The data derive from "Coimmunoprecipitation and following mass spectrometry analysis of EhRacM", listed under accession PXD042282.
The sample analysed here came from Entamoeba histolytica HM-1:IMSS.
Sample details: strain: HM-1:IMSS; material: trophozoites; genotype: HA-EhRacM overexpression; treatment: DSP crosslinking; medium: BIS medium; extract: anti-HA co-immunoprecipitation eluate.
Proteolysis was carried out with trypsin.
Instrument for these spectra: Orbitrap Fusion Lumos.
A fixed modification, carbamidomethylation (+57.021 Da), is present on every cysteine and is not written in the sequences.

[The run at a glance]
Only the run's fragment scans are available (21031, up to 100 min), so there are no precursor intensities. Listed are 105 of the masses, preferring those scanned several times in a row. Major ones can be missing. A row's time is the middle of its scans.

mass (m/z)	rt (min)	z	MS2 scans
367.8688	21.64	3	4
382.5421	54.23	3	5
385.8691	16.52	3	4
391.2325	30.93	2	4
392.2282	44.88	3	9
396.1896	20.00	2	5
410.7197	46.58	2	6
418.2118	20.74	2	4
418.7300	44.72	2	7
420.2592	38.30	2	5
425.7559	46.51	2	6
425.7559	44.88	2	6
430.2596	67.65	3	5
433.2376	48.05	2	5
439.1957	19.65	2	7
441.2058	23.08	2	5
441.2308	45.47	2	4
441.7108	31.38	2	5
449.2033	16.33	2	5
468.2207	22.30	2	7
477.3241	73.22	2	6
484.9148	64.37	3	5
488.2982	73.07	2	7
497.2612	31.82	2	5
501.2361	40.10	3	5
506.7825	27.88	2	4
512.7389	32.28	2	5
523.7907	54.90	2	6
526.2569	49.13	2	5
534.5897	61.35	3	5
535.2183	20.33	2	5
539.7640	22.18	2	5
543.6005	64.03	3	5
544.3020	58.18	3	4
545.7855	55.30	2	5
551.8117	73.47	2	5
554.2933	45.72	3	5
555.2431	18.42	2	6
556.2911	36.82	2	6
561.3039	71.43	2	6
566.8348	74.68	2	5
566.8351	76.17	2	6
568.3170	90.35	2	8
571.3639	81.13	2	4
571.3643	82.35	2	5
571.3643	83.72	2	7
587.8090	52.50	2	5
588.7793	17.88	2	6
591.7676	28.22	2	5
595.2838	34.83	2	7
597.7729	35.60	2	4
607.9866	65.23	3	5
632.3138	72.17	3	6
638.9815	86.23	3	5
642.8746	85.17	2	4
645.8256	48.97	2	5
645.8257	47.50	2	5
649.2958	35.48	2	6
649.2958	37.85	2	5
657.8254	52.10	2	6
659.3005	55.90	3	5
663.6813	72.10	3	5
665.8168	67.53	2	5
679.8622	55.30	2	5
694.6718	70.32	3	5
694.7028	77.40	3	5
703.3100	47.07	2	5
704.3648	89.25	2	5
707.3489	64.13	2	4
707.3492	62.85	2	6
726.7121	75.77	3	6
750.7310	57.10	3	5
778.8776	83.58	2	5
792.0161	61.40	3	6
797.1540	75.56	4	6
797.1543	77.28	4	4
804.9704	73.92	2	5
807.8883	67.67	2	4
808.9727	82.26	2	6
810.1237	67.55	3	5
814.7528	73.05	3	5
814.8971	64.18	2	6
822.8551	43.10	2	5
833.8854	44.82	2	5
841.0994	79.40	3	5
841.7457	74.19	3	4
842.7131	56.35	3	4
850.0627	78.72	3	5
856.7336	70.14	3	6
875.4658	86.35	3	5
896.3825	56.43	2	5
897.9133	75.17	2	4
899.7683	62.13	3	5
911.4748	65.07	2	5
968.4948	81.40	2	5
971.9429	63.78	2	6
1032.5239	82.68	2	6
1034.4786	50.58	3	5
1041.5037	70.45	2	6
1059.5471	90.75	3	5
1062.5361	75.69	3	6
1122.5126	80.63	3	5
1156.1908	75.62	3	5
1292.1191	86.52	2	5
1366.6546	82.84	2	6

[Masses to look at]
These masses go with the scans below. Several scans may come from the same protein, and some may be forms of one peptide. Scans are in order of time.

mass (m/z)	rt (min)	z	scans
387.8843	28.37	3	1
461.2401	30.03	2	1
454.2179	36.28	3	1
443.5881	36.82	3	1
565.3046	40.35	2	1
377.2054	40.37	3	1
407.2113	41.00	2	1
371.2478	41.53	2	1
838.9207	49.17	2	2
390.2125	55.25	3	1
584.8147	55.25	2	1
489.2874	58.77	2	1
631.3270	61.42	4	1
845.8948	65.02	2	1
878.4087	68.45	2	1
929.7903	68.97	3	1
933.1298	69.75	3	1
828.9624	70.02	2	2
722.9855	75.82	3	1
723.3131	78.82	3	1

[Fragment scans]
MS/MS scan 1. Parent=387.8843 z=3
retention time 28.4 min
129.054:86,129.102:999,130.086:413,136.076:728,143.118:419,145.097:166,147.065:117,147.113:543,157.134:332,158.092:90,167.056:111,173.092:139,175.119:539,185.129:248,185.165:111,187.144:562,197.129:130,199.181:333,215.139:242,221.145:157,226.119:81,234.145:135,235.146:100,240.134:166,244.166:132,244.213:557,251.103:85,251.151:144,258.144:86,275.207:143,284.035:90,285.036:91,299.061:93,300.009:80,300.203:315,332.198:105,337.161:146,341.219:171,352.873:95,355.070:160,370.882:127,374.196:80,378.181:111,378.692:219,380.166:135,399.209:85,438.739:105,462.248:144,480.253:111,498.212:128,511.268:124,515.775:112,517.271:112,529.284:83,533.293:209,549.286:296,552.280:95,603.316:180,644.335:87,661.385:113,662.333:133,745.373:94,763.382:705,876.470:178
Proposed peptides:
- IATLTEEEKK (confidence 99%)
Source protein: Threonine dehydratase, putative (EHI_092390, B1N2N4)
Assigned peaks:
129.054:86 "none",129.102:999 "y1-H2O+",130.086:413 "y1-NH3+",136.076:728 "none",143.118:419 "none",145.097:166 "none",147.065:117 "none",147.113:543 "y1+",157.134:332 "a2+",158.092:90 "none",167.056:111 "none",173.092:139 "none",175.119:539 "none",185.129:248 "b2+",185.165:111 "none",187.144:562 "none",197.129:130 "none",199.181:333 "none",215.139:242 "none",221.145:157 "none",226.119:81 "none",234.145:135 "none",235.146:100 "none",240.134:166 "none",244.166:132 "none",244.213:557 "none",251.103:85 "none",251.151:144 "none",258.144:86 "y4-H2O++",275.207:143 "y2+",284.035:90 "none",285.036:91 "none",299.061:93 "none",300.009:80 "none",300.203:315 "none",332.198:105 "none",337.161:146 "none",341.219:171 "none",352.873:95 "none",355.070:160 "none",370.882:127 "none",374.196:80 "none",378.181:111 "none",378.692:219 "none",380.166:135 "none",399.209:85 "none",438.739:105 "y7++",462.248:144 "none",480.253:111 "y8-H2O++",498.212:128 "none",511.268:124 "none",515.775:112 "y9-H2O++",517.271:112 "none",529.284:83 "none",533.293:209 "y4+",549.286:296 "none",552.280:95 "none",603.316:180 "none",644.335:87 "y5-H2O+",661.385:113 "none",662.333:133 "y5+",745.373:94 "y6-H2O+",763.382:705 "y6+",876.470:178 "y7+"

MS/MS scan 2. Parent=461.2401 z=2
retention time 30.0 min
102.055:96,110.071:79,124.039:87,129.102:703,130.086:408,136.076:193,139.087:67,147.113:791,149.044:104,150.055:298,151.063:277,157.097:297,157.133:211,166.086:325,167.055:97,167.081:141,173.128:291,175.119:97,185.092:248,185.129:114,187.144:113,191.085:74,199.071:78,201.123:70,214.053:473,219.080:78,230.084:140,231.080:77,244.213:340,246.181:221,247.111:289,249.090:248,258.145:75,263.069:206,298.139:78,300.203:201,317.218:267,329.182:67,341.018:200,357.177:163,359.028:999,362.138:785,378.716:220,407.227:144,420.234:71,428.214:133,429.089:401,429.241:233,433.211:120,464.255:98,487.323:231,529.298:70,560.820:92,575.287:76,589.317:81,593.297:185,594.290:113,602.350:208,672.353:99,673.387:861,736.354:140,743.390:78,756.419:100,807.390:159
Proposed peptides:
- TM[+15.9949]ADGIAVK (confidence 99%)
Source protein: Threonine dehydratase, putative (EHI_092390, B1N2N4)
Assigned peaks:
102.055:96 "none",110.071:79 "none",124.039:87 "none",129.102:703 "y1-H2O+",130.086:408 "y1-NH3+",136.076:193 "none",139.087:67 "none",147.113:791 "y1+",149.044:104 "none",150.055:298 "none",151.063:277 "none",157.097:297 "none",157.133:211 "none",166.086:325 "none",167.055:97 "none",167.081:141 "none",173.128:291 "none",175.119:97 "none",185.092:248 "b2-CH4SO+",185.129:114 "none",187.144:113 "none",191.085:74 "none",199.071:78 "none",201.123:70 "none",214.053:473 "none",219.080:78 "none",230.084:140 "none",231.080:77 "b2-H2O+",244.213:340 "none",246.181:221 "y2+",247.111:289 "none",249.090:248 "b2+",258.145:75 "none",263.069:206 "none",298.139:78 "none",300.203:201 "none",317.218:267 "y3+",329.182:67 "none",341.018:200 "none",357.177:163 "ADGI internal",359.028:999 "none",362.138:785 "none",378.716:220 "none",407.227:144 "none",420.234:71 "none",428.214:133 "none",429.089:401 "none",429.241:233 "p-CH4SO++",433.211:120 "none",464.255:98 "none",487.323:231 "y5+",529.298:70 "none",560.820:92 "none",575.287:76 "none",589.317:81 "none",593.297:185 "none",594.290:113 "none",602.350:208 "y6+",672.353:99 "none",673.387:861 "y7+",736.354:140 "none",743.390:78 "none",756.419:100 "y8-CH4SO+",807.390:159 "none"

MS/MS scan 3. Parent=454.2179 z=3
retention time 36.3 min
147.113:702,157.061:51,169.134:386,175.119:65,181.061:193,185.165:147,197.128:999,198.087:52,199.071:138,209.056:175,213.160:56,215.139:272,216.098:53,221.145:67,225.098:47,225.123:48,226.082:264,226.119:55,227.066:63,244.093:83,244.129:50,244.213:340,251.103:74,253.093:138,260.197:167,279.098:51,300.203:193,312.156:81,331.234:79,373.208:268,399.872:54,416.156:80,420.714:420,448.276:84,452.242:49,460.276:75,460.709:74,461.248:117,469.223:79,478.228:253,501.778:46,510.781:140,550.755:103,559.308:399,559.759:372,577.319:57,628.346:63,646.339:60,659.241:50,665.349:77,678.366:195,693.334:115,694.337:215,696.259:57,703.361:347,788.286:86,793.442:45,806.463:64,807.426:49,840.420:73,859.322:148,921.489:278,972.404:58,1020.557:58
Proposed peptides:
- EIYDHGGEEALK (confidence 99%)
Source protein: DnaJ family protein (EHI_022950, C4LUK8)
Assigned peaks:
147.113:702 "y1+",157.061:51 "none",169.134:386 "none",175.119:65 "none",181.061:193 "none",185.165:147 "none",197.128:999 "none",198.087:52 "none",199.071:138 "none",209.056:175 "none",213.160:56 "none",215.139:272 "a2+",216.098:53 "none",221.145:67 "none",225.098:47 "none",225.123:48 "b2-H2O+",226.082:264 "none",226.119:55 "none",227.066:63 "none",244.093:83 "none",244.129:50 "none",244.213:340 "none",251.103:74 "none",253.093:138 "none",260.197:167 "y2+",279.098:51 "none",300.203:193 "none",312.156:81 "none",331.234:79 "y3+",373.208:268 "none",399.872:54 "none",416.156:80 "YDH internal",420.714:420 "y8++",448.276:84 "none",452.242:49 "none",460.276:75 "y4+",460.709:74 "none",461.248:117 "none",469.223:79 "y9-H2O++",478.228:253 "y9++",501.778:46 "none",510.781:140 "none",550.755:103 "y10-H2O++",559.308:399 "none",559.759:372 "y10++",577.319:57 "none",628.346:63 "none",646.339:60 "y6+",659.241:50 "none",665.349:77 "none",678.366:195 "none",693.334:115 "none",694.337:215 "none",696.259:57 "none",703.361:347 "y7+",788.286:86 "none",793.442:45 "none",806.463:64 "none",807.426:49 "none",840.420:73 "y8+",859.322:148 "none",921.489:278 "none",972.404:58 "none",1020.557:58 "none"
Apparently also in the isolation window: ENPVDKTESTLK, charge 3, m/z 454.24; its peaks: 244.09 b2+, 448.28 y4+, 577.32 y5+, 678.37 y6+, 806.46 y7+, 921.49 y8+, 1020.56 y9+

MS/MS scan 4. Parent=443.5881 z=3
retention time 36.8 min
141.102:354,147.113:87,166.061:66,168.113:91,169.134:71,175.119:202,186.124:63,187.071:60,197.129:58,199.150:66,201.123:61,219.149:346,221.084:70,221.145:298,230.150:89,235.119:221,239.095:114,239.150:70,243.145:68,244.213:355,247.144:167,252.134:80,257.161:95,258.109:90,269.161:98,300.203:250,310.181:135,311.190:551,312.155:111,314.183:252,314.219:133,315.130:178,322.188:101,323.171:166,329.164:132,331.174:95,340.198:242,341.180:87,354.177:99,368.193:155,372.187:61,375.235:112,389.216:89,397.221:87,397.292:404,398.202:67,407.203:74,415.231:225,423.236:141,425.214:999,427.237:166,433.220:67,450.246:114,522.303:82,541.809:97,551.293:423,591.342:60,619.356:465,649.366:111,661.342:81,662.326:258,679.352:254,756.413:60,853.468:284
Proposed peptides:
- FVTKPHPVFTR (confidence 99%)
Source protein: DnaJ family protein (EHI_022950, C4LUK8)
Assigned peaks:
141.102:354 "none",147.113:87 "none",166.061:66 "none",168.113:91 "none",169.134:71 "none",175.119:202 "y1+",186.124:63 "none",187.071:60 "none",197.129:58 "none",199.150:66 "none",201.123:61 "none",219.149:346 "a2+",221.084:70 "none",221.145:298 "none",230.150:89 "none",235.119:221 "none",239.095:114 "none",239.150:70 "none",243.145:68 "none",244.213:355 "none",247.144:167 "b2+",252.134:80 "none",257.161:95 "none",258.109:90 "none",269.161:98 "none",300.203:250 "none",310.181:135 "y5++",311.190:551 "none",312.155:111 "none",314.183:252 "none",314.219:133 "none",315.130:178 "none",322.188:101 "none",323.171:166 "none",329.164:132 "none",331.174:95 "none",340.198:242 "none",341.180:87 "none",354.177:99 "none",368.193:155 "none",372.187:61 "none",375.235:112 "none",389.216:89 "none",397.221:87 "none",397.292:404 "none",398.202:67 "none",407.203:74 "none",415.231:225 "none",423.236:141 "y3+",425.214:999 "none",427.237:166 "y7++",433.220:67 "none",450.246:114 "none",522.303:82 "y4+",541.809:97 "y9++",551.293:423 "none",591.342:60 "y10++",619.356:465 "y5+",649.366:111 "none",661.342:81 "none",662.326:258 "none",679.352:254 "PHPVFT internal",756.413:60 "y6+",853.468:284 "y7+"

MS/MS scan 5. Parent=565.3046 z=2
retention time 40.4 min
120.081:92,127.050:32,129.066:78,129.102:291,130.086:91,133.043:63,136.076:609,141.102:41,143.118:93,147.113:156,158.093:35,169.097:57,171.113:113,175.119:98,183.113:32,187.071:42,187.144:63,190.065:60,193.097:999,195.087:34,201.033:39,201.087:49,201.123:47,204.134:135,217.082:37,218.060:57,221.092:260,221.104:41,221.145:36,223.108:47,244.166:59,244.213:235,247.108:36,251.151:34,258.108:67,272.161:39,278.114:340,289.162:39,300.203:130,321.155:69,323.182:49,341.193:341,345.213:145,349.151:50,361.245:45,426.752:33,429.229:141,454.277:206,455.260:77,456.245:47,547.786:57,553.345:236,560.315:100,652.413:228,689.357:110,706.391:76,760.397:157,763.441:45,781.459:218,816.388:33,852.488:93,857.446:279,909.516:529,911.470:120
Proposed peptides:
- GYGAEVVLHGK (confidence 99%)
Source protein: Threonine dehydratase, putative (EHI_092390, B1N2N4)
Assigned peaks:
120.081:92 "none",127.050:32 "none",129.066:78 "GA internal",129.102:291 "y1-H2O+",130.086:91 "y1-NH3+",133.043:63 "none",136.076:609 "immonium Y",141.102:41 "none",143.118:93 "none",147.113:156 "y1+",158.093:35 "none",169.097:57 "none",171.113:113 "none",175.119:98 "none",183.113:32 "none",187.071:42 "none",187.144:63 "none",190.065:60 "none",193.097:999 "a2+",195.087:34 "HG internal",201.033:39 "none",201.087:49 "AE internal",201.123:47 "none",204.134:135 "y2+",217.082:37 "none",218.060:57 "none",221.092:260 "b2+",221.104:41 "none",221.145:36 "none",223.108:47 "none",244.166:59 "none",244.213:235 "none",247.108:36 "none",251.151:34 "LH internal",258.108:67 "GAE internal",272.161:39 "none",278.114:340 "b3+",289.162:39 "none",300.203:130 "none",321.155:69 "a4+",323.182:49 "y3-H2O+",341.193:341 "y3+",345.213:145 "none",349.151:50 "b4+",361.245:45 "none",426.752:33 "y8++",429.229:141 "none",454.277:206 "y4+",455.260:77 "y9++",456.245:47 "none",547.786:57 "none",553.345:236 "y5+",560.315:100 "none",652.413:228 "y6+",689.357:110 "none",706.391:76 "none",760.397:157 "none",763.441:45 "y7-H2O+",781.459:218 "y7+",816.388:33 "none",852.488:93 "y8+",857.446:279 "none",909.516:529 "y9+",911.470:120 "none"

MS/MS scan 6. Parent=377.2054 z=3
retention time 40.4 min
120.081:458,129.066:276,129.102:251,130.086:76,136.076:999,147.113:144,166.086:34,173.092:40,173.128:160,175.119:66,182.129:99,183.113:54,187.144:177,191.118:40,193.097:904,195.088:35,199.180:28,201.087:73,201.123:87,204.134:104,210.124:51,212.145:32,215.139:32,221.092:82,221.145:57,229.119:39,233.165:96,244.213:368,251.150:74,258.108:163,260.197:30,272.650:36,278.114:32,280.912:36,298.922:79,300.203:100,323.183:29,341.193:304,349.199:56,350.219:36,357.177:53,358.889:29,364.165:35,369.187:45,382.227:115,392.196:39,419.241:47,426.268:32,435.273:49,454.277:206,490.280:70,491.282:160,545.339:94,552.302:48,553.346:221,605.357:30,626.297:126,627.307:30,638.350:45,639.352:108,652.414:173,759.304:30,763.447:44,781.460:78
The same neutral mass as scan 5, at another charge and at about the same time. Shared peaks include scan 5's b3+, y1+, y2+, y3+, y4+, y5+, y6+ and y7+.
Proposed peptides:
- GYGAEVVLHGK (confidence 99%)
Source protein: Threonine dehydratase, putative (EHI_092390, B1N2N4)
Assigned peaks:
120.081:458 "none",129.066:276 "GA internal",129.102:251 "y1-H2O+",130.086:76 "y1-NH3+",136.076:999 "immonium Y",147.113:144 "y1+",166.086:34 "none",173.092:40 "AE-CO internal",173.128:160 "none",175.119:66 "none",182.129:99 "none",183.113:54 "none",187.144:177 "none",191.118:40 "none",193.097:904 "a2+",195.088:35 "HG internal",199.180:28 "none",201.087:73 "AE internal",201.123:87 "EV-CO internal",204.134:104 "y2+",210.124:51 "none",212.145:32 "none",215.139:32 "none",221.092:82 "b2+",221.145:57 "none",229.119:39 "EV internal",233.165:96 "none",244.213:368 "none",251.150:74 "LH internal",258.108:163 "GAE internal",260.197:30 "none",272.650:36 "none",278.114:32 "b3+",280.912:36 "none",298.922:79 "none",300.203:100 "none",323.183:29 "y3-H2O+",341.193:304 "y3+",349.199:56 "none",350.219:36 "VLH internal",357.177:53 "GAEV internal",358.889:29 "none",364.165:35 "none",369.187:45 "none",382.227:115 "y7-H2O++",392.196:39 "none",419.241:47 "none",426.268:32 "none",435.273:49 "none",454.277:206 "y4+",490.280:70 "none",491.282:160 "none",545.339:94 "none",552.302:48 "none",553.346:221 "y5+",605.357:30 "none",626.297:126 "none",627.307:30 "none",638.350:45 "none",639.352:108 "none",652.414:173 "y6+",759.304:30 "none",763.447:44 "y7-H2O+",781.460:78 "y7+"

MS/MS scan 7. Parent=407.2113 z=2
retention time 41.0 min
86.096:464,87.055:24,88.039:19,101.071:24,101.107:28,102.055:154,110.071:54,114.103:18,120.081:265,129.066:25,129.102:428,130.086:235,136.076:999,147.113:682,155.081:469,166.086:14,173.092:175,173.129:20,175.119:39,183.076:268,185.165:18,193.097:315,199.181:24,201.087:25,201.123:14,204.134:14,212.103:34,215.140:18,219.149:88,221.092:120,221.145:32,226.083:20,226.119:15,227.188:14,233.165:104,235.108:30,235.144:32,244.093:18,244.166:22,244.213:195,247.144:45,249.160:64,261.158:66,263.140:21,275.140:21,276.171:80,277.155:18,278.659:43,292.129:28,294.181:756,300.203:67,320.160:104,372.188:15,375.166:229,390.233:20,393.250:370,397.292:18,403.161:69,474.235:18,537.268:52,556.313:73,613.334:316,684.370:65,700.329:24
Proposed peptides:
- EAGYVFK (confidence 99%)
Source protein: Threonine dehydratase, putative (EHI_092390, B1N2N4)
Assigned peaks:
86.096:464 "none",87.055:24 "none",88.039:19 "none",101.071:24 "AG-CO internal",101.107:28 "immonium K",102.055:154 "a1+",110.071:54 "none",114.103:18 "none",120.081:265 "immonium F",129.066:25 "AG internal",129.102:428 "y1-H2O+",130.086:235 "y1-NH3+",136.076:999 "immonium Y",147.113:682 "y1+",155.081:469 "none",166.086:14 "none",173.092:175 "a2+",173.129:20 "none",175.119:39 "none",183.076:268 "b2-H2O+",185.165:18 "none",193.097:315 "GY-CO internal",199.181:24 "none",201.087:25 "b2+",201.123:14 "none",204.134:14 "none",212.103:34 "none",215.140:18 "none",219.149:88 "VF-CO internal",221.092:120 "GY internal",221.145:32 "none",226.083:20 "none",226.119:15 "none",227.188:14 "none",233.165:104 "none",235.108:30 "none",235.144:32 "YV-CO internal",244.093:18 "none",244.166:22 "none",244.213:195 "none",247.144:45 "VF internal",249.160:64 "none",261.158:66 "none",263.140:21 "YV internal",275.140:21 "none",276.171:80 "y2-H2O+",277.155:18 "y2-NH3+",278.659:43 "y4++",292.129:28 "AGY internal",294.181:756 "y2+",300.203:67 "none",320.160:104 "GYV internal",372.188:15 "none",375.166:229 "none",390.233:20 "none",393.250:370 "y3+",397.292:18 "none",403.161:69 "b4-H2O+",474.235:18 "none",537.268:52 "none",556.313:73 "y4+",613.334:316 "y5+",684.370:65 "y6+",700.329:24 "none"

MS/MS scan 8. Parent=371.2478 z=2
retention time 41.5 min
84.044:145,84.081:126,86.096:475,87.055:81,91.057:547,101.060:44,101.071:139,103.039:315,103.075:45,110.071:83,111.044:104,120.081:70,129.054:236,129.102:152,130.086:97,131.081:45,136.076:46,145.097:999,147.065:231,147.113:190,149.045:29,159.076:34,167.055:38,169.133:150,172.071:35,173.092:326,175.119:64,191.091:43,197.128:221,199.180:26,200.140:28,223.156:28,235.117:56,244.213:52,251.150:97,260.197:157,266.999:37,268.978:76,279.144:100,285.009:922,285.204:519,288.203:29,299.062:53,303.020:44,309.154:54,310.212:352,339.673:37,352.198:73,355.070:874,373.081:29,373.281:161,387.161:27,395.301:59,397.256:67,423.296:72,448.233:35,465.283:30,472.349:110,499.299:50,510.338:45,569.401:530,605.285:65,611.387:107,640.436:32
Proposed peptides:
- TAPVLLK (confidence 99%)
Source protein: Threonine dehydratase, putative (EHI_092390, B1N2N4)
Assigned peaks:
84.044:145 "none",84.081:126 "immonium K-NH3",86.096:475 "immonium L/I",87.055:81 "none",91.057:547 "none",101.060:44 "none",101.071:139 "none",103.039:315 "none",103.075:45 "none",110.071:83 "none",111.044:104 "none",120.081:70 "none",129.054:236 "none",129.102:152 "y1-H2O+",130.086:97 "y1-NH3+",131.081:45 "none",136.076:46 "none",145.097:999 "a2+",147.065:231 "none",147.113:190 "y1+",149.045:29 "none",159.076:34 "none",167.055:38 "none",169.133:150 "none",172.071:35 "none",173.092:326 "b2+",175.119:64 "none",191.091:43 "none",197.128:221 "none",199.180:26 "none",200.140:28 "none",223.156:28 "none",235.117:56 "none",244.213:52 "none",251.150:97 "none",260.197:157 "y2+",266.999:37 "none",268.978:76 "none",279.144:100 "none",285.009:922 "none",285.204:519 "y5++",288.203:29 "none",299.062:53 "none",303.020:44 "none",309.154:54 "none",310.212:352 "PVL internal",339.673:37 "none",352.198:73 "none",355.070:874 "none",373.081:29 "none",373.281:161 "y3+",387.161:27 "none",395.301:59 "none",397.256:67 "none",423.296:72 "PVLL internal",448.233:35 "none",465.283:30 "none",472.349:110 "y4+",499.299:50 "none",510.338:45 "none",569.401:530 "y5+",605.285:65 "none",611.387:107 "none",640.436:32 "y6+"
Apparently also in the isolation window: TGNNITLHLK, charge 3, m/z 370.88; its peaks: 159.08 b2+, 387.16 b4+, 397.26 y3+, 510.34 y4+, 611.39 y5+

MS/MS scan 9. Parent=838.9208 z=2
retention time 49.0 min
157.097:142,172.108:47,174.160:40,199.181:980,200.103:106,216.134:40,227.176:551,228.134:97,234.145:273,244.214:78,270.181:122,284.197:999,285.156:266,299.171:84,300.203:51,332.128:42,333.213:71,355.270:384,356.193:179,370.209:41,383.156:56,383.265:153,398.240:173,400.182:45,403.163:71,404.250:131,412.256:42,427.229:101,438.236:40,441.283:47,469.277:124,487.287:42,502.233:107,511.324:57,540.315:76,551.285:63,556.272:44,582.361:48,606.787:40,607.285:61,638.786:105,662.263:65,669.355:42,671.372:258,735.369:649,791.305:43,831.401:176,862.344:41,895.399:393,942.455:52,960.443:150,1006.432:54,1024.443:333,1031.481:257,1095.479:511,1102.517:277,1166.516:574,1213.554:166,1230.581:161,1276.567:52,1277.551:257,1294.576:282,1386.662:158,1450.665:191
Proposed peptides:
- IIGVQAAECPSM[+15.9949]AVSK (confidence 99%)
Source protein: Threonine dehydratase, putative (EHI_092390, B1N2N4)
Assigned peaks:
157.097:142 "GV internal",172.108:47 "QA-CO internal",174.160:40 "none",199.181:980 "a2+",200.103:106 "QA internal",216.134:40 "y2-H2O+",227.176:551 "b2+",228.134:97 "VQ internal",234.145:273 "y2+",244.214:78 "none",270.181:122 "IGV internal",284.197:999 "b3+",285.156:266 "GVQ internal",299.171:84 "VQA internal",300.203:51 "none",332.128:42 "PSM[+15.9949] internal",333.213:71 "y3+",355.270:384 "a4+",356.193:179 "GVQA internal",370.209:41 "VQAA internal",383.156:56 "none",383.265:153 "b4+",398.240:173 "IGVQ internal",400.182:45 "QAAE internal",403.163:71 "PSM[+15.9949]A internal",404.250:131 "y4+",412.256:42 "none",427.229:101 "none",438.236:40 "none",441.283:47 "none",469.277:124 "none",487.287:42 "y5-CH4SO+",502.233:107 "PSM[+15.9949]AV internal",511.324:57 "b5+",540.315:76 "none",551.285:63 "y5+",556.272:44 "none",582.361:48 "b6+",606.787:40 "none",607.285:61 "none",638.786:105 "y12-H2O++",662.263:65 "none",669.355:42 "none",671.372:258 "y7-CH4SO+",735.369:649 "y7+",791.305:43 "none",831.401:176 "y8-CH4SO+",862.344:41 "none",895.399:393 "y8+",942.455:52 "none",960.443:150 "y9-CH4SO+",1006.432:54 "y9-H2O+",1024.443:333 "y9+",1031.481:257 "y10-CH4SO+",1095.479:511 "y10+",1102.517:277 "y11-CH4SO+",1166.516:574 "y11+",1213.554:166 "none",1230.581:161 "y12-CH4SO+",1276.567:52 "y12-H2O+",1277.551:257 "y12-NH3+",1294.576:282 "y12+",1386.662:158 "y14-CH4SO+",1450.665:191 "y14+"

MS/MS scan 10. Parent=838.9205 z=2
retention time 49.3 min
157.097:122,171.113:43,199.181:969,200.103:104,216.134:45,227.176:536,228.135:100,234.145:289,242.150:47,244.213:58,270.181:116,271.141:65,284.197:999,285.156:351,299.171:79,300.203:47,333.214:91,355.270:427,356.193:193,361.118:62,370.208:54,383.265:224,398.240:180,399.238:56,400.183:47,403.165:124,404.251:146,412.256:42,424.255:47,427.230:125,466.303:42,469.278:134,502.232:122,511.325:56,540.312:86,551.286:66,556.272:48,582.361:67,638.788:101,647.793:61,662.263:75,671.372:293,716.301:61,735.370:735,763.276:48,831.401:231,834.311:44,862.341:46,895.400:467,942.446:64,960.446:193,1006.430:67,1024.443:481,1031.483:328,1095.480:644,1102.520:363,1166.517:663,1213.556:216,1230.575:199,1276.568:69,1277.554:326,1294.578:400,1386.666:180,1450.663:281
Same precursor as scan 9 and at about the same time. Recurring here: scan 9's y5+, y7+, y8+, y9+, y10+, y11+, y12+ and y14+.
Proposed peptides:
- IIGVQAAECPSM[+15.9949]AVSK (confidence 99%)
Source protein: Threonine dehydratase, putative (EHI_092390, B1N2N4)
Assigned peaks:
157.097:122 "GV internal",171.113:43 "IG internal",199.181:969 "a2+",200.103:104 "QA internal",216.134:45 "y2-H2O+",227.176:536 "b2+",228.135:100 "VQ internal",234.145:289 "y2+",242.150:47 "none",244.213:58 "none",270.181:116 "IGV internal",271.141:65 "QAA internal",284.197:999 "b3+",285.156:351 "GVQ internal",299.171:79 "VQA internal",300.203:47 "none",333.214:91 "y3+",355.270:427 "a4+",356.193:193 "GVQA internal",361.118:62 "AEC internal",370.208:54 "VQAA internal",383.265:224 "b4+",398.240:180 "IGVQ internal",399.238:56 "none",400.183:47 "QAAE internal",403.165:124 "PSM[+15.9949]A internal",404.251:146 "y4+",412.256:42 "none",424.255:47 "none",427.230:125 "none",466.303:42 "none",469.278:134 "none",502.232:122 "PSM[+15.9949]AV internal",511.325:56 "b5+",540.312:86 "none",551.286:66 "y5+",556.272:48 "none",582.361:67 "b6+",638.788:101 "y12-H2O++",647.793:61 "y12++",662.263:75 "none",671.372:293 "y7-CH4SO+",716.301:61 "none",735.370:735 "y7+",763.276:48 "none",831.401:231 "y8-CH4SO+",834.311:44 "none",862.341:46 "none",895.400:467 "y8+",942.446:64 "none",960.446:193 "y9-CH4SO+",1006.430:67 "y9-H2O+",1024.443:481 "y9+",1031.483:328 "y10-CH4SO+",1095.480:644 "y10+",1102.520:363 "y11-CH4SO+",1166.517:663 "y11+",1213.556:216 "none",1230.575:199 "y12-CH4SO+",1276.568:69 "y12-H2O+",1277.554:326 "y12-NH3+",1294.578:400 "y12+",1386.666:180 "y14-CH4SO+",1450.663:281 "y14+"

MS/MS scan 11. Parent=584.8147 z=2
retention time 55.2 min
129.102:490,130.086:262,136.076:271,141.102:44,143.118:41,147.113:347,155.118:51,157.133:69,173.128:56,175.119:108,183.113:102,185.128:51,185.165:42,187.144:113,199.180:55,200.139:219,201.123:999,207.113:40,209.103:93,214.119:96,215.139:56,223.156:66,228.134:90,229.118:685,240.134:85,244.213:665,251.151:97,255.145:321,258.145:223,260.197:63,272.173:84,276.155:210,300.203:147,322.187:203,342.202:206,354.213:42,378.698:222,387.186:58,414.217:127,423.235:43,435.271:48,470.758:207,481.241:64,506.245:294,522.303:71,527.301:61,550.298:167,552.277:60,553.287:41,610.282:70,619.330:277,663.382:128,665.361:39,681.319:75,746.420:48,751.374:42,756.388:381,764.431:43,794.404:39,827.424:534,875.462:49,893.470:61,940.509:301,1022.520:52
Proposed peptides:
- DLLAHITEEK (confidence 99%)
Source protein: Threonine dehydratase, putative (EHI_092390, B1N2N4)
Assigned peaks:
129.102:490 "y1-H2O+",130.086:262 "y1-NH3+",136.076:271 "none",141.102:44 "none",143.118:41 "none",147.113:347 "y1+",155.118:51 "none",157.133:69 "LA-CO internal",173.128:56 "none",175.119:108 "none",183.113:102 "none",185.128:51 "LA internal",185.165:42 "none",187.144:113 "IT-CO internal",199.180:55 "none",200.139:219 "none",201.123:999 "a2+",207.113:40 "none",209.103:93 "AH internal",214.119:96 "none",215.139:56 "IT internal",223.156:66 "HI-CO internal",228.134:90 "none",229.118:685 "b2+",240.134:85 "none",244.213:665 "none",251.151:97 "HI internal",255.145:321 "none",258.145:223 "y2-H2O+",260.197:63 "none",272.173:84 "none",276.155:210 "y2+",300.203:147 "none",322.187:203 "LAH internal",342.202:206 "b3+",354.213:42 "none",378.698:222 "y6++",387.186:58 "y3-H2O+",414.217:127 "y7++",423.235:43 "AHIT internal",435.271:48 "LLAH internal",470.758:207 "y8++",481.241:64 "HITE internal",506.245:294 "y4+",522.303:71 "a5+",527.301:61 "y9++",550.298:167 "b5+",552.277:60 "none",553.287:41 "none",610.282:70 "none",619.330:277 "y5+",663.382:128 "b6+",665.361:39 "none",681.319:75 "none",746.420:48 "b7-H2O+",751.374:42 "none",756.388:381 "y6+",764.431:43 "b7+",794.404:39 "none",827.424:534 "y7+",875.462:49 "b8-H2O+",893.470:61 "b8+",940.509:301 "y8+",1022.520:52 "b9+"

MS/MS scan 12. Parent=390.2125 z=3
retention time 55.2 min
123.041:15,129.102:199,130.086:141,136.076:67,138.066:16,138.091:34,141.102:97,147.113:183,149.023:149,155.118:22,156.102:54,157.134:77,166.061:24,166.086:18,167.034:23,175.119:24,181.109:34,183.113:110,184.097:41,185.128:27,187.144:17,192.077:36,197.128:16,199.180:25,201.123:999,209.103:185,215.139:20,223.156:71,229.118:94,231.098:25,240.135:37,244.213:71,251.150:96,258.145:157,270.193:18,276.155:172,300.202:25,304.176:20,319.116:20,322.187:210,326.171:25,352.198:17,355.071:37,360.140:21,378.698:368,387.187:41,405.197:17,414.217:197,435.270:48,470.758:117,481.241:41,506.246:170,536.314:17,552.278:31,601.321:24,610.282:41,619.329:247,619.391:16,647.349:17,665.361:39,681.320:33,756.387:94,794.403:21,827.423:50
Same neutral mass as scan 11, at another charge and at about the same time. Recurring here: that scan's y2+, y4+, y5+, y6+, y6++, y7+, y7++ and y8++.
Proposed peptides:
- DLLAHITEEK (confidence 99%)
Source protein: Threonine dehydratase, putative (EHI_092390, B1N2N4)
Assigned peaks:
123.041:15 "none",129.102:199 "y1-H2O+",130.086:141 "y1-NH3+",136.076:67 "none",138.066:16 "none",138.091:34 "none",141.102:97 "none",147.113:183 "y1+",149.023:149 "none",155.118:22 "none",156.102:54 "none",157.134:77 "LA-CO internal",166.061:24 "none",166.086:18 "none",167.034:23 "none",175.119:24 "none",181.109:34 "AH-CO internal",183.113:110 "none",184.097:41 "none",185.128:27 "LA internal",187.144:17 "IT-CO internal",192.077:36 "none",197.128:16 "IT-H2O internal",199.180:25 "none",201.123:999 "a2+",209.103:185 "AH internal",215.139:20 "IT internal",223.156:71 "HI-CO internal",229.118:94 "b2+",231.098:25 "TE internal",240.135:37 "none",244.213:71 "none",251.150:96 "HI internal",258.145:157 "y2-H2O+",270.193:18 "none",276.155:172 "y2+",300.202:25 "none",304.176:20 "none",319.116:20 "none",322.187:210 "LAH internal",326.171:25 "none",352.198:17 "HIT internal",355.071:37 "none",360.140:21 "TEE internal",378.698:368 "y6++",387.187:41 "y3-H2O+",405.197:17 "y3+",414.217:197 "y7++",435.270:48 "LLAH internal",470.758:117 "y8++",481.241:41 "HITE internal",506.246:170 "y4+",536.314:17 "none",552.278:31 "none",601.321:24 "y5-H2O+",610.282:41 "none",619.329:247 "y5+",619.391:16 "none",647.349:17 "none",665.361:39 "none",681.320:33 "none",756.387:94 "y6+",794.403:21 "none",827.423:50 "y7+"

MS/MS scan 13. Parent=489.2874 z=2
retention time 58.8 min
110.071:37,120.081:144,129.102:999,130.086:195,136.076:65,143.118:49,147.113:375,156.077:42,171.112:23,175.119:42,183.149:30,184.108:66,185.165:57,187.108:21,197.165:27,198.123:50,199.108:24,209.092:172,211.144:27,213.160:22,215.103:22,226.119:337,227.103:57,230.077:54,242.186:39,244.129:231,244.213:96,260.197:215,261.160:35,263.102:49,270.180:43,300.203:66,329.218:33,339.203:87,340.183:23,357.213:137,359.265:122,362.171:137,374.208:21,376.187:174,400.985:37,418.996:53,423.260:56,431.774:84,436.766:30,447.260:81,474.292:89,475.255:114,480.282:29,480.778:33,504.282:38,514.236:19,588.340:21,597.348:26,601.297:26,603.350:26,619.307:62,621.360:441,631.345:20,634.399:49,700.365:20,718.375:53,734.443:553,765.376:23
Proposed peptides:
- DKIFDVLK (confidence 99%)
Source protein: Threonine dehydratase, putative (EHI_092390, B1N2N4)
Assigned peaks:
110.071:37 "none",120.081:144 "immonium F",129.102:999 "y1-H2O+",130.086:195 "y1-NH3+",136.076:65 "none",143.118:49 "none",147.113:375 "y1+",156.077:42 "none",171.112:23 "none",175.119:42 "none",183.149:30 "none",184.108:66 "none",185.165:57 "VL-CO internal",187.108:21 "DV-CO internal",197.165:27 "none",198.123:50 "none",199.108:24 "none",209.092:172 "none",211.144:27 "none",213.160:22 "VL internal",215.103:22 "DV internal",226.119:337 "b2-H2O+",227.103:57 "b2-NH3+",230.077:54 "none",242.186:39 "y2-H2O+",244.129:231 "b2+",244.213:96 "none",260.197:215 "y2+",261.160:35 "IF internal",263.102:49 "FD internal",270.180:43 "none",300.203:66 "none",329.218:33 "a3+",339.203:87 "b3-H2O+",340.183:23 "b3-NH3+",357.213:137 "b3+",359.265:122 "y3+",362.171:137 "FDV internal",374.208:21 "none",376.187:174 "IFD internal",400.985:37 "none",418.996:53 "none",423.260:56 "y7-NH3++",431.774:84 "y7++",436.766:30 "none",447.260:81 "none",474.292:89 "y4+",475.255:114 "IFDV internal",480.282:29 "p-H2O++",480.778:33 "p-NH3++",504.282:38 "b4+",514.236:19 "none",588.340:21 "none",597.348:26 "none",601.297:26 "b5-H2O+",603.350:26 "y5-H2O+",619.307:62 "b5+",621.360:441 "y5+",631.345:20 "none",634.399:49 "none",700.365:20 "b6-H2O+",718.375:53 "b6+",734.443:553 "y6+",765.376:23 "none"

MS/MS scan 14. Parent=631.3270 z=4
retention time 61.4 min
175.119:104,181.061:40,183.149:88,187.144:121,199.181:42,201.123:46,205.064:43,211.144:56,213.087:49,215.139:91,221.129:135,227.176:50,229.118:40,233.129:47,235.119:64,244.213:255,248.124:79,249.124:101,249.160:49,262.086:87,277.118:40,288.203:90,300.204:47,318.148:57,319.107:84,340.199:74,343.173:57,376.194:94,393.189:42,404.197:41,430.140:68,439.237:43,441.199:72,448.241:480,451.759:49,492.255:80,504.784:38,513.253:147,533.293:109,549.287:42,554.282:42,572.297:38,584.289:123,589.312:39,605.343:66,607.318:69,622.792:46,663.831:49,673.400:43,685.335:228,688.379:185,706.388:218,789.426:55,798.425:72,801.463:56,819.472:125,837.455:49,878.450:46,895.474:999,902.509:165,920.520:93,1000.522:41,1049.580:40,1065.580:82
Proposed peptides:
- ITPHGTVITFENM[+15.9949]GLPLTAHSNR (confidence 99%)
Source protein: DnaJ family protein (EHI_022950, C4LUK8)
Assigned peaks:
175.119:104 "y1+",181.061:40 "none",183.149:88 "LP-CO internal",187.144:121 "a2+",199.181:42 "none",201.123:46 "TV internal",205.064:43 "M[+15.9949]G internal",211.144:56 "LP internal",213.087:49 "none",215.139:91 "b2+",221.129:135 "TF-CO internal",227.176:50 "none",229.118:40 "y6+++",233.129:47 "none",235.119:64 "PH internal",244.213:255 "none",248.124:79 "y4-H2O++",249.124:101 "TF internal",249.160:49 "none",262.086:87 "NM[+15.9949] internal",277.118:40 "FE internal",288.203:90 "none",300.204:47 "none",318.148:57 "M[+15.9949]GL internal",319.107:84 "NM[+15.9949]G internal",340.199:74 "none",343.173:57 "y6++",376.194:94 "y3+",393.189:42 "TPHG internal",404.197:41 "none",430.140:68 "none",439.237:43 "y8-H2O++",441.199:72 "none",448.241:480 "y8++",451.759:49 "b9-H2O++",492.255:80 "PHGTV internal",504.784:38 "y9++",513.253:147 "y4+",533.293:109 "y10++",549.287:42 "none",554.282:42 "none",572.297:38 "none",584.289:123 "y5+",589.312:39 "b6-H2O+",605.343:66 "PHGTVI internal",607.318:69 "b6+",622.792:46 "none",663.831:49 "y12++",673.400:43 "none",685.335:228 "y6+",688.379:185 "b7-H2O+",706.388:218 "b7+",789.426:55 "none",798.425:72 "y7+",801.463:56 "b8-H2O+",819.472:125 "b8+",837.455:49 "none",878.450:46 "y8-NH3+",895.474:999 "y8+",902.509:165 "b9-H2O+",920.520:93 "b9+",1000.522:41 "none",1049.580:40 "b10-H2O+",1065.580:82 "y10+"

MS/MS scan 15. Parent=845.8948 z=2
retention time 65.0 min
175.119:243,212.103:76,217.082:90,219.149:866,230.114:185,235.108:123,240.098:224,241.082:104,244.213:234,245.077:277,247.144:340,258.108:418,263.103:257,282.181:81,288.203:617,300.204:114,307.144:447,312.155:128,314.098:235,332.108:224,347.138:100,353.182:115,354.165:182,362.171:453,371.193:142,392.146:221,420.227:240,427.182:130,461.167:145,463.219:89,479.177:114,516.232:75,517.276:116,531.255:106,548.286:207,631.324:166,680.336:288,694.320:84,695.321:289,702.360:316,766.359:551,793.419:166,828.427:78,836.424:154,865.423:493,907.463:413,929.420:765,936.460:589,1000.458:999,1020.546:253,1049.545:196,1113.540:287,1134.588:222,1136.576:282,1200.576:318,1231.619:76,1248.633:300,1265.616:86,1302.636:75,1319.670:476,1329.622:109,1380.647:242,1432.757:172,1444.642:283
Proposed peptides:
- VFDESLAYAM[+15.9949]QLCK (confidence 99%)
Source protein: Threonine dehydratase, putative (EHI_092390, B1N2N4)
Assigned peaks:
175.119:243 "none",212.103:76 "none",217.082:90 "none",219.149:866 "a2+",230.114:185 "none",235.108:123 "none",240.098:224 "none",241.082:104 "none",244.213:234 "none",245.077:277 "none",247.144:340 "b2+",258.108:418 "none",263.103:257 "none",282.181:81 "none",288.203:617 "none",300.204:114 "none",307.144:447 "y2+",312.155:128 "none",314.098:235 "DES-H2O internal",332.108:224 "DES internal",347.138:100 "AM[+15.9949]Q internal",353.182:115 "none",354.165:182 "none",362.171:453 "b3+",371.193:142 "none",392.146:221 "FDE internal",420.227:240 "y3+",427.182:130 "none",461.167:145 "none",463.219:89 "none",479.177:114 "FDES internal",516.232:75 "none",517.276:116 "none",531.255:106 "y4-NH3+",548.286:207 "y4+",631.324:166 "y5-CH4SO+",680.336:288 "none",694.320:84 "none",695.321:289 "y5+",702.360:316 "y6-CH4SO+",766.359:551 "y6+",793.419:166 "none",828.427:78 "none",836.424:154 "none",865.423:493 "y7-CH4SO+",907.463:413 "none",929.420:765 "y7+",936.460:589 "y8-CH4SO+",1000.458:999 "y8+",1020.546:253 "none",1049.545:196 "y9-CH4SO+",1113.540:287 "y9+",1134.588:222 "none",1136.576:282 "y10-CH4SO+",1200.576:318 "y10+",1231.619:76 "none",1248.633:300 "none",1265.616:86 "y11-CH4SO+",1302.636:75 "none",1319.670:476 "none",1329.622:109 "y11+",1380.647:242 "y12-CH4SO+",1432.757:172 "none",1444.642:283 "y12+"

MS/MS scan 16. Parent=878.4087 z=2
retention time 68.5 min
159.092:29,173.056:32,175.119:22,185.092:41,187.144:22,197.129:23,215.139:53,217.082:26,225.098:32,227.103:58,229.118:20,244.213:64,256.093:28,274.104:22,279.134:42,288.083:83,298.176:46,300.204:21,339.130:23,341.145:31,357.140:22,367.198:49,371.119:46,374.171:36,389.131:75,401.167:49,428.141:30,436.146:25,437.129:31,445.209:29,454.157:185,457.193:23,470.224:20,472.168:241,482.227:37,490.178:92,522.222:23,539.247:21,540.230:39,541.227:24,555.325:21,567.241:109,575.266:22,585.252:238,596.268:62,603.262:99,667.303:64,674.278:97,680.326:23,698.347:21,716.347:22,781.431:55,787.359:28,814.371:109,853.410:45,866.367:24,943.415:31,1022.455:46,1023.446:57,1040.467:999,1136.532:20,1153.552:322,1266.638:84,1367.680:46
Proposed peptides:
- DGDTTIIPEFANDGYK (confidence 99%)
Source protein: DnaJ family protein (EHI_022950, C4LUK8)
Assigned peaks:
159.092:29 "none",173.056:32 "b2+",175.119:22 "none",185.092:41 "none",187.144:22 "TI-CO internal",197.129:23 "TI-H2O internal",215.139:53 "TI internal",217.082:26 "DT internal",225.098:32 "none",227.103:58 "PE internal",229.118:20 "none",244.213:64 "none",256.093:28 "GDT-H2O internal",274.104:22 "GDT internal",279.134:42 "none",288.083:83 "b3+",298.176:46 "none",300.204:21 "none",339.130:23 "none",341.145:31 "none",357.140:22 "none",367.198:49 "y3+",371.119:46 "b4-H2O+",374.171:36 "PEF internal",389.131:75 "b4+",401.167:49 "none",428.141:30 "none",436.146:25 "none",437.129:31 "none",445.209:29 "PEFA internal",454.157:185 "none",457.193:23 "none",470.224:20 "none",472.168:241 "b5-H2O+",482.227:37 "y4+",490.178:92 "b5+",522.222:23 "none",539.247:21 "none",540.230:39 "none",541.227:24 "none",555.325:21 "none",567.241:109 "none",575.266:22 "a6+",585.252:238 "b6-H2O+",596.268:62 "y5+",603.262:99 "b6+",667.303:64 "y6+",674.278:97 "PEFAND internal",680.326:23 "none",698.347:21 "none",716.347:22 "b7+",781.431:55 "none",787.359:28 "none",814.371:109 "y7+",853.410:45 "none",866.367:24 "none",943.415:31 "y8+",1022.455:46 "y9-H2O+",1023.446:57 "y9-NH3+",1040.467:999 "y9+",1136.532:20 "y10-NH3+",1153.552:322 "y10+",1266.638:84 "y11+",1367.680:46 "y12+"

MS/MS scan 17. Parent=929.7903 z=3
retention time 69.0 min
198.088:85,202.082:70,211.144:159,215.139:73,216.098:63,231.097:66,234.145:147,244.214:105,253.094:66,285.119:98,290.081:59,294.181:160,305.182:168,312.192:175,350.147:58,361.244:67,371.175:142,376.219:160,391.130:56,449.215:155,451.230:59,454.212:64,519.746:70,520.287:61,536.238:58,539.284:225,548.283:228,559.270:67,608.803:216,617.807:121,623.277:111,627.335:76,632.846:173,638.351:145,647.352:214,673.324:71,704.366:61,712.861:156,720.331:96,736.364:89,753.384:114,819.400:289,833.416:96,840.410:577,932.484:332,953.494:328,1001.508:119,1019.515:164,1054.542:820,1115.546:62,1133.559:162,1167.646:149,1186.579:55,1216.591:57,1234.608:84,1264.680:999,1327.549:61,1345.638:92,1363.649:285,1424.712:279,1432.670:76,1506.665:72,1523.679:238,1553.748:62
Proposed peptides:
- VPHDVVGDISNTECPITISDVYAASK (confidence 99%)
Source protein: Threonine dehydratase, putative (EHI_092390, B1N2N4)
Assigned peaks:
198.088:85 "NT-H2O internal",202.082:70 "SN internal",211.144:159 "PI internal",215.139:73 "IT internal",216.098:63 "NT internal",231.097:66 "TE internal",234.145:147 "y2+",244.214:105 "none",253.094:66 "HD internal",285.119:98 "none",290.081:59 "EC internal",294.181:160 "PIT-H2O internal",305.182:168 "y3+",312.192:175 "PIT internal",350.147:58 "PHD internal",361.244:67 "none",371.175:142 "CPI internal",376.219:160 "y4+",391.130:56 "TEC internal",449.215:155 "b4+",451.230:59 "HDVV internal",454.212:64 "none",519.746:70 "none",520.287:61 "a5+",536.238:58 "none",539.284:225 "y5+",548.283:228 "b5+",559.270:67 "none",608.803:216 "b12-H2O++",617.807:121 "b12++",623.277:111 "none",627.335:76 "PITISD internal",632.846:173 "y12++",638.351:145 "y6+",647.352:214 "b6+",673.324:71 "b13-H2O++",704.366:61 "b7+",712.861:156 "y13++",720.331:96 "none",736.364:89 "none",753.384:114 "y7+",819.400:289 "b8+",833.416:96 "none",840.410:577 "y8+",932.484:332 "b9+",953.494:328 "y9+",1001.508:119 "b10-H2O+",1019.515:164 "b10+",1054.542:820 "y10+",1115.546:62 "b11-H2O+",1133.559:162 "b11+",1167.646:149 "none",1186.579:55 "none",1216.591:57 "b12-H2O+",1234.608:84 "b12+",1264.680:999 "y12+",1327.549:61 "none",1345.638:92 "b13-H2O+",1363.649:285 "b13+",1424.712:279 "y13+",1432.670:76 "none",1506.665:72 "b14-NH3+",1523.679:238 "b14+",1553.748:62 "y14+"

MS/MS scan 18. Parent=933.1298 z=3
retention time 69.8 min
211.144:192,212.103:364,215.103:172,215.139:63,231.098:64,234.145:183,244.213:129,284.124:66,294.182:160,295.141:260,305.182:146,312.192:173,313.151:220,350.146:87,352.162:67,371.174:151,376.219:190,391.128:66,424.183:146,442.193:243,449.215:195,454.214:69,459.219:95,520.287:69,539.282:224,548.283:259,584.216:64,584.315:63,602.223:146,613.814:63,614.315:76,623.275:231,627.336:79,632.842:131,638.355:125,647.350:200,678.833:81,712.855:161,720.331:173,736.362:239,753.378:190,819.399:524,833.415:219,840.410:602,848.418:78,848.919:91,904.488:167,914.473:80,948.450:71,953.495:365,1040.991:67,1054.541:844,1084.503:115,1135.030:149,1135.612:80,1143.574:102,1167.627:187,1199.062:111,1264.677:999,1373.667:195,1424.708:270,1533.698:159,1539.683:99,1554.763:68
Proposed peptides:
- VPHDVVGDIPNTECPITISDVYAASK (confidence 99%)
Source protein: a variant or close relative of Threonine dehydratase, putative (EHI_092390, B1N2N4)
Assigned peaks:
211.144:192 "IP internal",212.103:364 "PN internal",215.103:172 "DV internal",215.139:63 "IT internal",231.098:64 "TE internal",234.145:183 "y2+",244.213:129 "none",284.124:66 "none",294.182:160 "PIT-H2O internal",295.141:260 "PNT-H2O internal",305.182:146 "y3+",312.192:173 "PIT internal",313.151:220 "PNT internal",350.146:87 "PHD internal",352.162:67 "HDV internal",371.174:151 "CPI internal",376.219:190 "y4+",391.128:66 "TEC internal",424.183:146 "none",442.193:243 "PNTE internal",449.215:195 "b4+",454.214:69 "none",459.219:95 "none",520.287:69 "a5+",539.282:224 "y5+",548.283:259 "b5+",584.216:64 "none",584.315:63 "y11++",602.223:146 "PNTEC internal",613.814:63 "b12-H2O++",614.315:76 "b12-H2O++ isotope",623.275:231 "none",627.336:79 "PITISD internal",632.842:131 "y12++",638.355:125 "y6+",647.350:200 "b6+",678.833:81 "none",712.855:161 "y13++",720.331:173 "none",736.362:239 "none",753.378:190 "y7+",819.399:524 "b8+",833.415:219 "none",840.410:602 "y8+",848.418:78 "none",848.919:91 "none",904.488:167 "none",914.473:80 "b9-H2O+",948.450:71 "none",953.495:365 "y9+",1040.991:67 "none",1054.541:844 "y10+",1084.503:115 "none",1135.030:149 "none",1135.612:80 "none",1143.574:102 "b11+",1167.627:187 "y11+",1199.062:111 "none",1264.677:999 "y12+",1373.667:195 "b13+",1424.708:270 "y13+",1533.698:159 "b14+",1539.683:99 "none",1554.763:68 "none"

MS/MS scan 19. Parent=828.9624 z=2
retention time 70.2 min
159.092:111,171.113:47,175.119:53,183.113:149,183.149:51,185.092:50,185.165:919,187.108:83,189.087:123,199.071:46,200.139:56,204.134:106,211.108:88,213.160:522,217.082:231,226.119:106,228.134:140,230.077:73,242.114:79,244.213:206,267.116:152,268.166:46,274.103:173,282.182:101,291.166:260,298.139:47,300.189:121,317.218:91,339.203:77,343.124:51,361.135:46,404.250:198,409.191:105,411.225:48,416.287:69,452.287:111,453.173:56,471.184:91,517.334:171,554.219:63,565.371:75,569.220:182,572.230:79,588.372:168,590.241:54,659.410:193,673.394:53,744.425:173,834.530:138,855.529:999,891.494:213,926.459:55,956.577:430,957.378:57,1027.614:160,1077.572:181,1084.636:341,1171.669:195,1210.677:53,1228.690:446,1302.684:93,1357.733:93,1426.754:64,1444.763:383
Proposed peptides:
- IVSEGSGATPVAALLSGK (confidence 99%)
Source protein: Threonine dehydratase, putative (EHI_092390, B1N2N4)
Assigned peaks:
159.092:111 "none",171.113:47 "VA internal",175.119:53 "none",183.113:149 "none",183.149:51 "none",185.092:50 "none",185.165:919 "a2+",187.108:83 "y2-NH3+",189.087:123 "SE-CO internal",199.071:46 "SE-H2O internal",200.139:56 "none",204.134:106 "y2+",211.108:88 "none",213.160:522 "b2+",217.082:231 "SE internal",226.119:106 "none",228.134:140 "none",230.077:73 "none",242.114:79 "none",244.213:206 "none",267.116:152 "none",268.166:46 "PVA internal",274.103:173 "SEG internal",282.182:101 "b3-H2O+",291.166:260 "y3+",298.139:47 "none",300.189:121 "b3+",317.218:91 "none",339.203:77 "PVAA internal",343.124:51 "none",361.135:46 "SEGS internal",404.250:198 "y4+",409.191:105 "none",411.225:48 "b4-H2O+",416.287:69 "none",452.287:111 "PVAAL internal",453.173:56 "none",471.184:91 "none",517.334:171 "y5+",554.219:63 "none",565.371:75 "PVAALL internal",569.220:182 "none",572.230:79 "none",588.372:168 "y6+",590.241:54 "none",659.410:193 "y7+",673.394:53 "none",744.425:173 "none",834.530:138 "none",855.529:999 "y9+",891.494:213 "none",926.459:55 "none",956.577:430 "y10+",957.378:57 "none",1027.614:160 "y11+",1077.572:181 "none",1084.636:341 "y12+",1171.669:195 "y13+",1210.677:53 "y14-H2O+",1228.690:446 "y14+",1302.684:93 "none",1357.733:93 "y15+",1426.754:64 "y16-H2O+",1444.763:383 "y16+"

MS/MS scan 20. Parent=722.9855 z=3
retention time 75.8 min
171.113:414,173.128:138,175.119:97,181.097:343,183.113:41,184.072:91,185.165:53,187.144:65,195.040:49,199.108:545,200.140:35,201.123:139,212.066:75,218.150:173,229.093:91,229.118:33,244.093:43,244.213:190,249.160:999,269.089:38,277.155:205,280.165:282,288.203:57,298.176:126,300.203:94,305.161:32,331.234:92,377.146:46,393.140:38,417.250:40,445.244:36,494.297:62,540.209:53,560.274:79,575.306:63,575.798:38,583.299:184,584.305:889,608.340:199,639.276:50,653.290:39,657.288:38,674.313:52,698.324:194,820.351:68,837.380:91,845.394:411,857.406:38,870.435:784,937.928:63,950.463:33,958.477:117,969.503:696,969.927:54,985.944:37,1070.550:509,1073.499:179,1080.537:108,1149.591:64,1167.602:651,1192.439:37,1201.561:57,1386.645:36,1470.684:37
Proposed peptides:
- NNGGGPHM[+15.9949]NAQDIFDNFFR (confidence 90%)
Source protein: DnaJ family protein (EHI_022950, C4LUK8)
Assigned peaks:
171.113:414 "none",173.128:138 "none",175.119:97 "y1+",181.097:343 "none",183.113:41 "none",184.072:91 "none",185.165:53 "none",187.144:65 "none",195.040:49 "none",199.108:545 "none",200.140:35 "none",201.123:139 "none",212.066:75 "b2-NH3+",218.150:173 "none",229.093:91 "b2+",229.118:33 "none",244.093:43 "none",244.213:190 "none",249.160:999 "none",269.089:38 "b3-NH3+",277.155:205 "none",280.165:282 "none",288.203:57 "none",298.176:126 "none",300.203:94 "none",305.161:32 "y2-NH3+",331.234:92 "none",377.146:46 "none",393.140:38 "none",417.250:40 "none",445.244:36 "none",494.297:62 "none",540.209:53 "none",560.274:79 "none",575.306:63 "none",575.798:38 "none",583.299:184 "y4+",584.305:889 "none",608.340:199 "none",639.276:50 "none",653.290:39 "none",657.288:38 "none",674.313:52 "none",698.324:194 "y5+",820.351:68 "none",837.380:91 "none",845.394:411 "y6+",857.406:38 "none",870.435:784 "none",937.928:63 "y17-CH4SO++",950.463:33 "none",958.477:117 "y7+",969.503:696 "none",969.927:54 "y17++",985.944:37 "none",1070.550:509 "none",1073.499:179 "y8+",1080.537:108 "none",1149.591:64 "none",1167.602:651 "none",1192.439:37 "b12-NH3+",1201.561:57 "y9+",1386.645:36 "y11+",1470.684:37 "none"

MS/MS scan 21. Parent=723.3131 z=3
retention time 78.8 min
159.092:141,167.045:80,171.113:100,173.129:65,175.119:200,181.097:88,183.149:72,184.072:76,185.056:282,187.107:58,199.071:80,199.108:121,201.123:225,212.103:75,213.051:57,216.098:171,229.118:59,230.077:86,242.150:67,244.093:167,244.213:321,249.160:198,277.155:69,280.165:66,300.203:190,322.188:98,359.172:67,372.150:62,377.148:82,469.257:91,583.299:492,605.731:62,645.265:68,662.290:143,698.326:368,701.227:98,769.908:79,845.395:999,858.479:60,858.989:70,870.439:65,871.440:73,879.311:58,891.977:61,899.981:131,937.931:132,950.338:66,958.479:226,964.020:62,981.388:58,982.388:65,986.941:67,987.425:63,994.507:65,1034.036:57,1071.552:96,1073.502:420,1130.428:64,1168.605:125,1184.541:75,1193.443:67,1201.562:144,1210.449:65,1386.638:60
Compared with scan 20, this peptide measures about 0.98 Da heavier. The peaks in common include that scan's y1+, y4+, y5+, y6+, y7+, y8+, y9+ and y11+. Shifted by that mass: that scan's b2+ to 230.08.
Proposed peptides:
- NN[+0.9840]GGGPHM[+15.9949]NAQDIFDNFFR (confidence 90%)
- N[+0.9840]NGGGPHM[+15.9949]NAQDIFDNFFR (confidence 5%)
Source protein: DnaJ family protein (EHI_022950, C4LUK8)
Assigned peaks (first sequence):
159.092:141 "none",167.045:80 "none",171.113:100 "none",173.129:65 "none",175.119:200 "y1+",181.097:88 "none",183.149:72 "none",184.072:76 "none",185.056:282 "none",187.107:58 "none",199.071:80 "none",199.108:121 "none",201.123:225 "DI-CO internal",212.103:75 "GGP internal",213.051:57 "b2-NH3+",216.098:171 "QD-CO internal",229.118:59 "DI internal",230.077:86 "b2+",242.150:67 "none",244.093:167 "QD internal",244.213:321 "none",249.160:198 "none",277.155:69 "none",280.165:66 "none",300.203:190 "none",322.188:98 "y2+",359.172:67 "none",372.150:62 "none",377.148:82 "FDN internal",469.257:91 "y3+",583.299:492 "y4+",605.731:62 "b12++",645.265:68 "none",662.290:143 "none",698.326:368 "y5+",701.227:98 "none",769.908:79 "none",845.395:999 "y6+",858.479:60 "none",858.989:70 "none",870.439:65 "none",871.440:73 "none",879.311:58 "b9-NH3+",891.977:61 "none",899.981:131 "none",937.931:132 "none",950.338:66 "b10-NH3+",958.479:226 "y7+",964.020:62 "none",981.388:58 "none",982.388:65 "none",986.941:67 "none",987.425:63 "none",994.507:65 "none",1034.036:57 "none",1071.552:96 "none",1073.502:420 "y8+",1130.428:64 "none",1168.605:125 "none",1184.541:75 "y9-NH3+",1193.443:67 "none",1201.562:144 "y9+",1210.449:65 "b12+",1386.638:60 "y11+"

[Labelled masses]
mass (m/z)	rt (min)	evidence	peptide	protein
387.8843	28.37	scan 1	IATLTEEEKK	Threonine dehydratase, putative (B1N2N4)
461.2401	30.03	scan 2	TM[+15.9949]ADGIAVK	Threonine dehydratase, putative (B1N2N4)
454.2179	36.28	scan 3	EIYDHGGEEALK	DnaJ family protein (C4LUK8)
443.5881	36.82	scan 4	FVTKPHPVFTR	DnaJ family protein (C4LUK8)
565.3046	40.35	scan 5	GYGAEVVLHGK	Threonine dehydratase, putative (B1N2N4)
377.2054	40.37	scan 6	GYGAEVVLHGK	Threonine dehydratase, putative (B1N2N4)
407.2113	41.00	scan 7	EAGYVFK	Threonine dehydratase, putative (B1N2N4)
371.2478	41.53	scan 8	TAPVLLK	Threonine dehydratase, putative (B1N2N4)
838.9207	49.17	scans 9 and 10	IIGVQAAECPSM[+15.9949]AVSK	Threonine dehydratase, putative (B1N2N4)
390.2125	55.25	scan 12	DLLAHITEEK	Threonine dehydratase, putative (B1N2N4)
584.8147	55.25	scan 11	DLLAHITEEK	Threonine dehydratase, putative (B1N2N4)
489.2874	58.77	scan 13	DKIFDVLK	Threonine dehydratase, putative (B1N2N4)
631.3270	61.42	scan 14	ITPHGTVITFENM[+15.9949]GLPLTAHSNR	DnaJ family protein (C4LUK8)
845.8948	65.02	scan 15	VFDESLAYAM[+15.9949]QLCK	Threonine dehydratase, putative (B1N2N4)
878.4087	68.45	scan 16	DGDTTIIPEFANDGYK	DnaJ family protein (C4LUK8)
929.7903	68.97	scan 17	VPHDVVGDISNTECPITISDVYAASK	Threonine dehydratase, putative (B1N2N4)
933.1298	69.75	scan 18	VPHDVVGDIPNTECPITISDVYAASK	a variant or close relative of Threonine dehydratase, putative (B1N2N4)
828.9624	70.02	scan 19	IVSEGSGATPVAALLSGK	Threonine dehydratase, putative (B1N2N4)
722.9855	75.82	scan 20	NNGGGPHM[+15.9949]NAQDIFDNFFR	DnaJ family protein (C4LUK8)
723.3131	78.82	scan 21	NN[+0.9840]GGGPHM[+15.9949]NAQDIFDNFFR (site uncertain)	DnaJ family protein (C4LUK8)

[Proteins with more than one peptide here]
- Scans 1, 2, 5, 6, 7, 8, 9, 10, 11, 12, 13, 15, 17, 18 and 19: 12 peptides of Threonine dehydratase, putative (EHI_092390, B1N2N4) or of its close relatives.
- Scans 3, 4, 14, 16, 20 and 21: 5 peptides of DnaJ family protein (EHI_022950, C4LUK8). These scans cover residues 73-103, 242-257, 267-277 and 316-338 of its 367 residues.